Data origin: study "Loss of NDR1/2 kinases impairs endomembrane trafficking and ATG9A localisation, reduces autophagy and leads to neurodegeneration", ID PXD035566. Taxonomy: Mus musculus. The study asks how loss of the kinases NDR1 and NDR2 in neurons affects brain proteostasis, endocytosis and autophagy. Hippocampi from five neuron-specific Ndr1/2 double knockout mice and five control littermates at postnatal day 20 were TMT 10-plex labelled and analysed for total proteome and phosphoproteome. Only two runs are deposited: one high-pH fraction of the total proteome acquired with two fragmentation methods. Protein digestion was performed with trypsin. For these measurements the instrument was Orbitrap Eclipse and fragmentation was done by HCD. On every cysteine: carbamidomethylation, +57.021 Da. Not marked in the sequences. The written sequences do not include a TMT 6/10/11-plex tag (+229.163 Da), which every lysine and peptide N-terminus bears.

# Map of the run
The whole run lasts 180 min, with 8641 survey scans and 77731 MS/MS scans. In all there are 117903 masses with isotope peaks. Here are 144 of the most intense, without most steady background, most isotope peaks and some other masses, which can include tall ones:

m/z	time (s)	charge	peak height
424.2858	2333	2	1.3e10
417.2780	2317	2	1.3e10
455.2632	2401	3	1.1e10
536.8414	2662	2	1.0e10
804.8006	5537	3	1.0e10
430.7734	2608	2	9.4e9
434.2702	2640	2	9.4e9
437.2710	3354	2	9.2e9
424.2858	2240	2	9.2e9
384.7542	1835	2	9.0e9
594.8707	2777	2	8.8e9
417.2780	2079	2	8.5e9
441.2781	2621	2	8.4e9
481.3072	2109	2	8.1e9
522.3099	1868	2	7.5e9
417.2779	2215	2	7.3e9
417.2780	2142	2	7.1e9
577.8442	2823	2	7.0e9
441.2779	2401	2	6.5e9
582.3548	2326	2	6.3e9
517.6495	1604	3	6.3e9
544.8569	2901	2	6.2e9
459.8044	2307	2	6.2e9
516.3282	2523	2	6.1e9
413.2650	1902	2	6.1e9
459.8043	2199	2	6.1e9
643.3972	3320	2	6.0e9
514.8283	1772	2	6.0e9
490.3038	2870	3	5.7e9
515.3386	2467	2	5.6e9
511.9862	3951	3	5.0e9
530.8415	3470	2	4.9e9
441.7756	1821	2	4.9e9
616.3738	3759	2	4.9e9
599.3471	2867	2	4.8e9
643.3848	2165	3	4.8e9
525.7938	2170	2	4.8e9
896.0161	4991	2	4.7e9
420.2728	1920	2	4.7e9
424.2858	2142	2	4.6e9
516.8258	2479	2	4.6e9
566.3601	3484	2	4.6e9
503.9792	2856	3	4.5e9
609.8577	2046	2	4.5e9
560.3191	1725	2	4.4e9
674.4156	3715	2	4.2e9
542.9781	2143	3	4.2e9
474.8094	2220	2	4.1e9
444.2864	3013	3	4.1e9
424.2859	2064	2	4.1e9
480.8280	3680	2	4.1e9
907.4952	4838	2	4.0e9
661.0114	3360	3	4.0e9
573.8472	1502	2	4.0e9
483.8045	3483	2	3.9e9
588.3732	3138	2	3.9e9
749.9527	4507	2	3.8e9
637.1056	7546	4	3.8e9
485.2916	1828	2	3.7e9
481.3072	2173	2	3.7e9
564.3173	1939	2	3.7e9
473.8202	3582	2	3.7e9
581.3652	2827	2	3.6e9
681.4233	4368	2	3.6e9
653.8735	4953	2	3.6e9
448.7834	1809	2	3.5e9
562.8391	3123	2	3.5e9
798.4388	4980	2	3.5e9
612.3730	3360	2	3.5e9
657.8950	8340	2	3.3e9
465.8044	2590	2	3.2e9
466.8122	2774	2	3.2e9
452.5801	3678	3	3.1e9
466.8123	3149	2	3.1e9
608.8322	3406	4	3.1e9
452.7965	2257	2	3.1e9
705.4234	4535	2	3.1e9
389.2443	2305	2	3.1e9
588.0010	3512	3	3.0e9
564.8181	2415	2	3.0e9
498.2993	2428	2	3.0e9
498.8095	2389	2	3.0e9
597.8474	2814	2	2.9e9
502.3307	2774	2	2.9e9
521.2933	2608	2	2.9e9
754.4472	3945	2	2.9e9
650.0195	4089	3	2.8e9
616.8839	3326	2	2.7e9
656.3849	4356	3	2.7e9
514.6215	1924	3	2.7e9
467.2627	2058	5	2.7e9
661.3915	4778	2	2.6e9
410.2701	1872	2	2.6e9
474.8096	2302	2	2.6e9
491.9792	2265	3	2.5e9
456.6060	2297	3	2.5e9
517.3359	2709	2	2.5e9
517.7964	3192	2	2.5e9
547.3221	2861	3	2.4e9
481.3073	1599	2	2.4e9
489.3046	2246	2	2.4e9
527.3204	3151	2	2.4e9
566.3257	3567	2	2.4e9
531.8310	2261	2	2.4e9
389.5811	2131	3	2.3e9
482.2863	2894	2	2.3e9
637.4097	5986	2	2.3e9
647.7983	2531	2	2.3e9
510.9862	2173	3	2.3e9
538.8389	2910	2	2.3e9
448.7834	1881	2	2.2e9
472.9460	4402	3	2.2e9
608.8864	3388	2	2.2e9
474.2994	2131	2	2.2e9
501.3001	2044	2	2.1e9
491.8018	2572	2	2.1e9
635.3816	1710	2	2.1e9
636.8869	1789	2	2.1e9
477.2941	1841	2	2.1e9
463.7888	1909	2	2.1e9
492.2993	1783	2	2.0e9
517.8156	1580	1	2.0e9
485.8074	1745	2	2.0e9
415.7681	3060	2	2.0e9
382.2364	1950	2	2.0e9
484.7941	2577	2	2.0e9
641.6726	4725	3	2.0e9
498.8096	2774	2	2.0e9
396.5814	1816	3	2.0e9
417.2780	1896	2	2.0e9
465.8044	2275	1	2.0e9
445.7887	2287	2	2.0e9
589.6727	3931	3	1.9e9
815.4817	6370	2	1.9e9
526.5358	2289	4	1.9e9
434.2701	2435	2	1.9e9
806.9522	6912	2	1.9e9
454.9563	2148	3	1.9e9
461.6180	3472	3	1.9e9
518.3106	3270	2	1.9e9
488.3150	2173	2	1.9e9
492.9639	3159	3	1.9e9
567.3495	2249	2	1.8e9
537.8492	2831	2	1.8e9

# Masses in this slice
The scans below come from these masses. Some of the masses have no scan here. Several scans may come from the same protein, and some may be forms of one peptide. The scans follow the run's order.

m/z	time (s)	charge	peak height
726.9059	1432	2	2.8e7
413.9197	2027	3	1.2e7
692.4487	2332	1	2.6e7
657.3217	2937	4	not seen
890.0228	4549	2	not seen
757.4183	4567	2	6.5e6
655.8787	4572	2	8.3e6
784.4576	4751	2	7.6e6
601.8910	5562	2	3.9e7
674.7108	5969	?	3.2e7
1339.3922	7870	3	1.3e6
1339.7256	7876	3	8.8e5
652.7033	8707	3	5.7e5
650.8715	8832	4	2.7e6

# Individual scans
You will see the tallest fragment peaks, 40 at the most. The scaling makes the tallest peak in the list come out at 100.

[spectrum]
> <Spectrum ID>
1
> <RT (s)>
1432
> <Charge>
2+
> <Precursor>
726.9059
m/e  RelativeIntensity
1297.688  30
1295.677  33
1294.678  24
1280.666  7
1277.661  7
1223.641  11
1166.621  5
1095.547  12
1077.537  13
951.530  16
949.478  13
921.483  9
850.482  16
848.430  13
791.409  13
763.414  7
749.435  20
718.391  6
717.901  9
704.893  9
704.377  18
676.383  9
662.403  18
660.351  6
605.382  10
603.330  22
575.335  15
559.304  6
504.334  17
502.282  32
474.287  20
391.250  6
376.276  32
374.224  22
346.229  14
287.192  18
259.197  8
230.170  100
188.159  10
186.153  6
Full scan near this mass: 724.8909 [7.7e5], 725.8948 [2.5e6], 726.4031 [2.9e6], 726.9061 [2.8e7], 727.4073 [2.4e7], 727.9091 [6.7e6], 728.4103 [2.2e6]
Annotation:
* 230.170 = whole tag
* 259.197 = a1
* 287.192 = b1
* 346.229 = a2
* 374.224 = b2
* 376.276 = y1
* 474.287 = a3
* 502.282 = b3
* 504.334 = y2
* 575.335 = a4
* 603.330 = b4
* 605.382 = y3
* 662.403 = y4
* 676.383 = a5
* 704.377 = b5
* 717.901 = precursor-H2O++
* 718.391 = precursor-NH3++
* 749.435 = y5
* 763.414 = a6
* 791.409 = b6
* 848.430 = b7
* 850.482 = y6
* 921.483 = a8
* 949.478 = b8
* 951.530 = y7
* 1077.537 = b9
* 1166.621 = y9
Peptide candidates:
  GSQTTSGTQK (confident)
From: Protein piccolo (Pclo, Q9QYX7)

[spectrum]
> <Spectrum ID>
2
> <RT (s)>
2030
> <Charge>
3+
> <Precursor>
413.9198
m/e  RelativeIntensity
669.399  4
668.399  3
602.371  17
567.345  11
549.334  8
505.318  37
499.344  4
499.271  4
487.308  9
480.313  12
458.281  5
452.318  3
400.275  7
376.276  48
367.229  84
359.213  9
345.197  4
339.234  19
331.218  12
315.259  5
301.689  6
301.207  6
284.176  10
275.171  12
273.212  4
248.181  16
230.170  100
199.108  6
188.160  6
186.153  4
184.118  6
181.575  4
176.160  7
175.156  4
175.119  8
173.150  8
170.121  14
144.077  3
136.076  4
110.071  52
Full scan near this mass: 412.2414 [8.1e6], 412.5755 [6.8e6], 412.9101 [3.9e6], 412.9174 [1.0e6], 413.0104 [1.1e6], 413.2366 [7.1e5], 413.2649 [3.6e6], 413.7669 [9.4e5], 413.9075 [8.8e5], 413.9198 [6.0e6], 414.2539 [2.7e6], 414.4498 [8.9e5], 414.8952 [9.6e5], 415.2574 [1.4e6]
Annotation:
* 110.071 = immonium H
* 184.118 = b1++
* 230.170 = whole tag
* 275.171 = b3-H2O++
* 284.176 = b3++
* 301.689 = y3++
* 339.234 = a1
* 359.213 = b5-H2O++
* 367.229 = b1
* 376.276 = y1
* 452.318 = a2
* 480.313 = b2
* 487.308 = y2-H2O
* 505.318 = y2
* 549.334 = b3-H2O
* 567.345 = b3
* 602.371 = y3
Peptide candidates:
  HISAPEK (confident)
From: Protein piccolo (Pclo, Q9QYX7)

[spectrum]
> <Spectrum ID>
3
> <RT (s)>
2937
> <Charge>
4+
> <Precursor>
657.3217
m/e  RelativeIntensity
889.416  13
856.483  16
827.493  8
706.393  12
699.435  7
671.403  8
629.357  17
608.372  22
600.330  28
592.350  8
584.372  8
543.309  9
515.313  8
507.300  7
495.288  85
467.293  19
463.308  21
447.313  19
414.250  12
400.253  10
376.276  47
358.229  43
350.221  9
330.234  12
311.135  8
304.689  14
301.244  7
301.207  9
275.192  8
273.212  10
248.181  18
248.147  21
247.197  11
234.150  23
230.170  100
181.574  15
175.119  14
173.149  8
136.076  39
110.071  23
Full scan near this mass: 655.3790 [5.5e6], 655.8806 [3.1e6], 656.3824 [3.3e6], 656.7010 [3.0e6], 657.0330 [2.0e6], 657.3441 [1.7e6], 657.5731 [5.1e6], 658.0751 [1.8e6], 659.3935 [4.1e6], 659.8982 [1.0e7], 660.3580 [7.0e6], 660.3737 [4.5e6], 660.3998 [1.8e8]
Annotation:
* 110.071 = immonium H
* 136.076 = immonium Y
* 175.119 = y1
* 230.170 = whole tag
* 248.147 = b2++
* 304.689 = b3++
* 330.234 = a1
* 358.229 = b1
* 467.293 = a2
* 495.288 = b2
* 608.372 = b3
Peptide candidates:
  QHLLYQQEEERQAQFM(ox)M(ox)R (possible)
From: Protein piccolo (Pclo, Q9QYX7), if the peptide is right

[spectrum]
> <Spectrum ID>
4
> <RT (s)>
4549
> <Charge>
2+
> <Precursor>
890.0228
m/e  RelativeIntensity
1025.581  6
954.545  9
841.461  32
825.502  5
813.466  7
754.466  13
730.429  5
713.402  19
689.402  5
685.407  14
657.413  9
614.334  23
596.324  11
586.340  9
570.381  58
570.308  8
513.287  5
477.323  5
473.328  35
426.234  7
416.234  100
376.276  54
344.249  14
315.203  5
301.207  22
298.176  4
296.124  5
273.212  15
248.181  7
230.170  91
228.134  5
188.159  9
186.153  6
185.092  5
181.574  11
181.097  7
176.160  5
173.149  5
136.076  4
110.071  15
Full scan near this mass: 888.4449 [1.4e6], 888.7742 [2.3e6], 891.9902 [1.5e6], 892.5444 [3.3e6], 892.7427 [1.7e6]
Annotation:
* 185.092 = internal-PS
* 228.134 = internal-VQ
* 230.170 = whole tag
* 273.212 = a1
* 298.176 = internal-PTV
* 301.207 = b1
* 376.276 = y1
* 416.234 = b2
* 426.234 = internal-PTVQ
* 473.328 = y2
* 513.287 = b3
* 570.381 = y3
* 586.340 = a4
* 596.324 = b4-H2O
* 614.334 = b4
* 657.413 = y4
* 685.407 = a5
* 713.402 = b5
* 754.466 = y5
* 813.466 = a6
* 825.502 = y6
* 841.461 = b6
* 954.545 = b7
* 1025.581 = b8
Peptide candidates:
  ADPTVQLAPSPPK (confident)
From: Protein piccolo (Pclo, Q9QYX7)

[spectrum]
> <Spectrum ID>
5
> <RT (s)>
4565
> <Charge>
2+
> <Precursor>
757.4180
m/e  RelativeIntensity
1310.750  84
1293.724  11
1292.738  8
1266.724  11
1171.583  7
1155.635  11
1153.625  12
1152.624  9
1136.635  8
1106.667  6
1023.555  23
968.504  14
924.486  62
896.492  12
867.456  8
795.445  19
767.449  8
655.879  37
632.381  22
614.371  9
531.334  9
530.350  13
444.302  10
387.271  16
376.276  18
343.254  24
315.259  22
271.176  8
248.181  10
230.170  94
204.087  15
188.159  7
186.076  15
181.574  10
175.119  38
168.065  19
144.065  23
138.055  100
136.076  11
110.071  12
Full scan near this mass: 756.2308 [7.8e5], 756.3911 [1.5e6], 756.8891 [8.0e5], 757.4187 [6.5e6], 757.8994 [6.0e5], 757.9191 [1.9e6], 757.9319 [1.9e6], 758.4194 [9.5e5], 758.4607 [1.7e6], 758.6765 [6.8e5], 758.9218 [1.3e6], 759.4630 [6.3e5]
Annotation:
* 136.076 = immonium Y
* 138.055 = HexNAc fragment
* 144.065 = HexNAc fragment
* 168.065 = HexNAc-2H2O
* 175.119 = y1
* 186.076 = HexNAc-H2O
* 204.087 = HexNAc
* 230.170 = whole tag
* 271.176 = y2-NH3
* 315.259 = a1
* 343.254 = b1
* 387.271 = y3
* 444.302 = b2
* 531.334 = b3
* 614.371 = b4-H2O
* 632.381 = b4
* 655.879 = Y0++
* 767.449 = a5
* 795.445 = b5
* 867.456 = y7
* 896.492 = a6
* 924.486 = b6
* 968.504 = y8
* 1023.555 = b7
* 1136.635 = b8
* 1310.750 = Y0
Peptide candidates:
  ITSTYEVIR and O-linked sugar of composition HexNAc1 (+203.079 Da), position not fixed by the fragments (probable)
From: Protein piccolo (Pclo, Q9QYX7)

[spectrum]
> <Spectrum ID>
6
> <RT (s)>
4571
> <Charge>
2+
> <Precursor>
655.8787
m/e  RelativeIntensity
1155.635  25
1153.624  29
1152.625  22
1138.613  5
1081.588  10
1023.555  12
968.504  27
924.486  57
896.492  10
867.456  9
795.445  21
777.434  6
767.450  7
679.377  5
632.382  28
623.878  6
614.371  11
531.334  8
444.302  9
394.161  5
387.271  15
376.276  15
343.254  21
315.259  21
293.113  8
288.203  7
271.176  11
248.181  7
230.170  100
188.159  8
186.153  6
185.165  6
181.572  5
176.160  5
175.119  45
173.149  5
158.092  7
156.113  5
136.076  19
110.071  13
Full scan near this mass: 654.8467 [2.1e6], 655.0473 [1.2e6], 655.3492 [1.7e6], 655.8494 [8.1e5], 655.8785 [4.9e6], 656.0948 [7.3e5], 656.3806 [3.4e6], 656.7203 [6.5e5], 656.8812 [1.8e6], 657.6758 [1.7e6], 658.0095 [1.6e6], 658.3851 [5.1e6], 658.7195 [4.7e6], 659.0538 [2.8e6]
Annotation:
* 136.076 = immonium Y
* 158.092 = y1-NH3
* 175.119 = y1
* 230.170 = whole tag
* 271.176 = y2-NH3
* 288.203 = y2
* 293.113 = internal-YE
* 315.259 = a1
* 343.254 = b1
* 387.271 = y3
* 394.161 = internal-TYE
* 444.302 = b2
* 531.334 = b3
* 614.371 = b4-H2O
* 632.382 = b4
* 679.377 = y5
* 767.450 = a5
* 777.434 = b5-H2O
* 795.445 = b5
* 867.456 = y7
* 896.492 = a6
* 924.486 = b6
* 968.504 = y8
* 1023.555 = b7
Peptide candidates:
  ITSTYEVIR (confident)
From: Protein piccolo (Pclo, Q9QYX7)

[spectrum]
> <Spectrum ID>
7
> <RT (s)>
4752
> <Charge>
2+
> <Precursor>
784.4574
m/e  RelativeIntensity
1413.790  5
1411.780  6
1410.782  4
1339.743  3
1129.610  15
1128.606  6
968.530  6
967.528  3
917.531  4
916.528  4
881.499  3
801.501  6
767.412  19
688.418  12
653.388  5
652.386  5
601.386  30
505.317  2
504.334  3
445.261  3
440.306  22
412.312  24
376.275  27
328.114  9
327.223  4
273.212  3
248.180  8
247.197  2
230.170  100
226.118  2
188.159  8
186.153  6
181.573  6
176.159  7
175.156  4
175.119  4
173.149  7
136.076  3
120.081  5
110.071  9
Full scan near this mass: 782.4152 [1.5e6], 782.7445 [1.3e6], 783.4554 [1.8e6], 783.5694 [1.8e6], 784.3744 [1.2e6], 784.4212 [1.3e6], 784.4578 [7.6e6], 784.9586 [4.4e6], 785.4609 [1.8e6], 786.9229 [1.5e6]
Annotation:
* 226.118 = internal-PQ
* 230.170 = whole tag
* 327.223 = b1
* 328.114 = internal-PDD
* 376.275 = y1
* 412.312 = a2
* 440.306 = b2
* 504.334 = y2
* 601.386 = y3
* 652.386 = b4
* 688.418 = y4
* 767.412 = b5
* 801.501 = y5
* 916.528 = y6
* 917.531 = y6 iso1
* 967.528 = b7
* 1128.606 = y8
Peptide candidates:
  PLPDDISPQK (confident)
From: Protein piccolo (Pclo, Q9QYX7)

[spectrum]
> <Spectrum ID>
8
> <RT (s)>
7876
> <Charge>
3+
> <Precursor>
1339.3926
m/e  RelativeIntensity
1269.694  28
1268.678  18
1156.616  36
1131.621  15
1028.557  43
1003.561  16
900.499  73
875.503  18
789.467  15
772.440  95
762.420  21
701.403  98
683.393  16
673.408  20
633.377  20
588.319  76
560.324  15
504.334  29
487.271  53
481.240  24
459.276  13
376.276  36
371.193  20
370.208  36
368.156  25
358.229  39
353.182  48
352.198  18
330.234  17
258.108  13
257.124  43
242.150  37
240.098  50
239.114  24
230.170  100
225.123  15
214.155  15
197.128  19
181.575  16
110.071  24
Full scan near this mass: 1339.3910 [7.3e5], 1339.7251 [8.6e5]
Annotation:
* 110.071 = immonium H
* 214.155 = internal-QL-CO
* 230.170 = whole tag
* 240.098 = internal-EQ-H2O
* 242.150 = internal-QL
* 257.124 = internal-QQ
* 258.108 = internal-EQ
* 330.234 = a1
* 353.182 = internal-QLE-H2O
* 358.229 = b1
* 370.208 = internal-QQL
* 371.193 = internal-QLE
* 376.276 = y1
* 459.276 = a2
* 487.271 = b2
* 504.334 = y2
* 560.324 = a3
* 588.319 = b3
* 633.377 = y3
* 673.408 = a4
* 683.393 = b4-H2O
* 701.403 = b4
* 762.420 = y4
* 772.440 = b5
* 875.503 = y5
* 900.499 = b6
* 1003.561 = y6
* 1028.557 = b7
* 1131.621 = y7
* 1156.616 = b8
* 1268.678 = y8
* 1269.694 = b9
Peptide candidates:
  QETLAQQQLQLEQIQQLQQQLHQQLEEQK via the M+1 peak (confident)
From: Protein piccolo (Pclo, Q9QYX7)

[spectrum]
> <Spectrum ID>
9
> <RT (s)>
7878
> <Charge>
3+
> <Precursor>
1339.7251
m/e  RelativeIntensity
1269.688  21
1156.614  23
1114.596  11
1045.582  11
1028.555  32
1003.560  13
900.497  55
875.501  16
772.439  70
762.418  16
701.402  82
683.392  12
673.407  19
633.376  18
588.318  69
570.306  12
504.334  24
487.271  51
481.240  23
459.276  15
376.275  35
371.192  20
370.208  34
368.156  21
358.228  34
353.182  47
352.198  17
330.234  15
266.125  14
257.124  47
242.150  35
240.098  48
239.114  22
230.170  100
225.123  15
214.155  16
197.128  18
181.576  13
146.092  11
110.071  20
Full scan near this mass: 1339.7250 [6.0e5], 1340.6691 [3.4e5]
Annotation:
* 110.071 = immonium H
* 214.155 = internal-QL-CO
* 230.170 = whole tag
* 242.150 = internal-QL
* 257.124 = internal-QQ
* 266.125 = internal-HQ
* 330.234 = a1
* 353.182 = internal-QLE-H2O
* 358.228 = b1
* 370.208 = internal-QQL
* 371.192 = internal-QLE
* 376.275 = y1
* 459.276 = a2
* 487.271 = b2
* 504.334 = y2
* 570.306 = b3-H2O
* 588.318 = b3
* 633.376 = y3
* 673.407 = a4
* 683.392 = b4-H2O
* 701.402 = b4
* 762.418 = y4
* 772.439 = b5
* 875.501 = y5
* 900.497 = b6
* 1003.560 = y6
* 1028.555 = b7
* 1114.596 = y7-NH3
* 1156.614 = b8
* 1269.688 = b9
Peptide candidates:
  QETLAQQQLQLEQIQQLQQQLHQQLEEQK via the M+2 peak (probable)
From: Protein piccolo (Pclo, Q9QYX7)

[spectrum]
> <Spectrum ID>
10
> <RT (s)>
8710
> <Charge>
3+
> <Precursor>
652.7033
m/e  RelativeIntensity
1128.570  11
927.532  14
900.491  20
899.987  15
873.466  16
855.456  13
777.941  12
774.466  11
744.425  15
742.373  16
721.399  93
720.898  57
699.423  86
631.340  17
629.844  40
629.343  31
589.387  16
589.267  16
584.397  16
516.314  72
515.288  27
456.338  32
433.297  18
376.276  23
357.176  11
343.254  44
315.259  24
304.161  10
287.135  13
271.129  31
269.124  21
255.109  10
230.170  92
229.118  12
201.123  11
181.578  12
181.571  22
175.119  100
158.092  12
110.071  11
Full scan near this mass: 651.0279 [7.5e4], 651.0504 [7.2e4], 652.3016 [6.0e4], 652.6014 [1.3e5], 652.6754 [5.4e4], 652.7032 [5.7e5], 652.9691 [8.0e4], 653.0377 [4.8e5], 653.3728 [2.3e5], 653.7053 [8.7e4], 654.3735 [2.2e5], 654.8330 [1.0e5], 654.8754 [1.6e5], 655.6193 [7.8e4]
Annotation:
* 158.092 = y1-NH3
* 175.119 = y1
* 201.123 = internal-DI-CO
* 229.118 = internal-DI
* 230.170 = whole tag
* 287.135 = y2-NH3
* 304.161 = y2
* 315.259 = a1
* 343.254 = b1
* 357.176 = internal-LQD
* 456.338 = b2
* 515.288 = y8++
* 516.314 = y4
* 584.397 = b3
* 629.343 = y10++
* 629.844 = y10++ iso1
* 631.340 = y5
* 699.423 = b4
* 720.898 = b10++
* 721.399 = b10++ iso1
* 742.373 = y12-NH3++
* 744.425 = y6
* 855.456 = y7-H2O
* 873.466 = y7
* 927.532 = b6
Peptide candidates:
  ILQDIDRELDLVER (confident)
From: Protein piccolo (Pclo, Q9QYX7)

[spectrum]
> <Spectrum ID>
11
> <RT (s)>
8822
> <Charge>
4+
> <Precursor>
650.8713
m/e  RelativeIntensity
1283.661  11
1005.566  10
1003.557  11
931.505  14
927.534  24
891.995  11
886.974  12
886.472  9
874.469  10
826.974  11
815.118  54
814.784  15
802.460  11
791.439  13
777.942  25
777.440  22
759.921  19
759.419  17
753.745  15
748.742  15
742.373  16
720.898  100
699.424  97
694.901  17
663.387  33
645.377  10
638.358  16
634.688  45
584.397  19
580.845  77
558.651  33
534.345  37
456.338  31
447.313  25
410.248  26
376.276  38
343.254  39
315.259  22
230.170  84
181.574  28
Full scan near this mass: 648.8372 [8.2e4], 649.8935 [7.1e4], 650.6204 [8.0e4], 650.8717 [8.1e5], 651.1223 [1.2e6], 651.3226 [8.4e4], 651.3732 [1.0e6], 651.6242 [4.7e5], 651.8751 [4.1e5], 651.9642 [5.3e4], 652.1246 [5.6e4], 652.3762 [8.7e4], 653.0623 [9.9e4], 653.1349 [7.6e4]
Compared with scan 10, the neutral mass is about 644.37 Da heavier. Shared peaks include scan 10's b1, b2, b3, b4, b6 and b10++.
Annotation:
* 230.170 = whole tag
* 315.259 = a1
* 343.254 = b1
* 376.276 = y1
* 410.248 = y5++
* 447.313 = y2
* 456.338 = b2
* 534.345 = y3
* 558.651 = y12+++
* 580.845 = y8++
* 584.397 = b3
* 634.688 = y14+++
* 638.358 = y9++
* 645.377 = y4-H2O
* 663.387 = y4
* 694.901 = y10++
* 699.424 = b4
* 720.898 = b10++
* 759.419 = y11++
* 759.921 = y11++ iso1
* 777.440 = b11++
* 777.942 = b11++ iso1
* 802.460 = y5-NH3
* 826.974 = b12++
* 886.472 = y13-NH3++
* 886.974 = y13-NH3++ iso1
* 927.534 = b6
* 931.505 = y6-NH3
Peptide candidates:
  ILQDIDRELDLVERESAK (confident)
From: Protein piccolo (Pclo, Q9QYX7)

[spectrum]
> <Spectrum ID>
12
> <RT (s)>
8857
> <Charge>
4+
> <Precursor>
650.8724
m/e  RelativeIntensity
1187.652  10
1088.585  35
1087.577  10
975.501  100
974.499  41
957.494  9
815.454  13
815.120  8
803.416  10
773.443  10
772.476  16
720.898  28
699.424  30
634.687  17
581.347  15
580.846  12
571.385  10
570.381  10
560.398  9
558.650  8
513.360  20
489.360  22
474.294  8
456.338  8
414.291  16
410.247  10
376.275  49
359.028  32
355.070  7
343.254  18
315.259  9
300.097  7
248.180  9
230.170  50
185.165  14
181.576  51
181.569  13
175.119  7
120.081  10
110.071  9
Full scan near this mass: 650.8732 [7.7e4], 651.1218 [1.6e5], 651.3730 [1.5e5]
Same precursor as scan 11. The peaks in common include scan 11's b2, b4, b10++, y1, y5++, y8++, y12+++ and y14+++.
Annotation:
* 230.170 = whole tag
* 315.259 = a1
* 343.254 = b1
* 376.275 = y1
* 410.247 = y5++
* 456.338 = b2
* 558.650 = y12+++
* 580.846 = y8++
* 581.347 = y8++ iso1
* 634.687 = y14+++
* 699.424 = b4
* 720.898 = b10++
Peptide candidates:
  ILQDIDRELDLVERESAK (probable)
From: Protein piccolo (Pclo, Q9QYX7)

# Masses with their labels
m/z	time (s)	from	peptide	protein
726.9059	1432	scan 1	GSQTTSGTQK	Pclo
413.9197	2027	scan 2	HISAPEK	Pclo
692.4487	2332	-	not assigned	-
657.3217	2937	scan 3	QHLLYQQEEERQAQFM(ox)M(ox)R (uncertain)	Pclo, if the peptide is right
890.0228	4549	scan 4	ADPTVQLAPSPPK	Pclo
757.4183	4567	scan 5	ITSTYEVIR and O-linked sugar of composition HexNAc1 (+203.079 Da), position not fixed by the fragments	Pclo
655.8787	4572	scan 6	ITSTYEVIR	Pclo
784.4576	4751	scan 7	PLPDDISPQK	Pclo
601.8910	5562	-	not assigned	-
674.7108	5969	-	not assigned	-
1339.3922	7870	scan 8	QETLAQQQLQLEQIQQLQQQLHQQLEEQK via the M+1 peak	Pclo
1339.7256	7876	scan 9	QETLAQQQLQLEQIQQLQQQLHQQLEEQK via the M+2 peak	Pclo
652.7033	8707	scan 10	ILQDIDRELDLVER	Pclo
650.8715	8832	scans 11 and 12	ILQDIDRELDLVERESAK	Pclo

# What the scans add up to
- Scans 1, 2, 4, 5, 6, 7, 8, 9, 10, 11 and 12: 8 peptides of Protein piccolo (Pclo, Q9QYX7). These scans cover residues 3212-3240, 3481-3487, 3536-3548, 3576-3585, 3637-3646, 3690-3707 and 3902-3910 of its 5068 residues. Scan 3 may belong here too.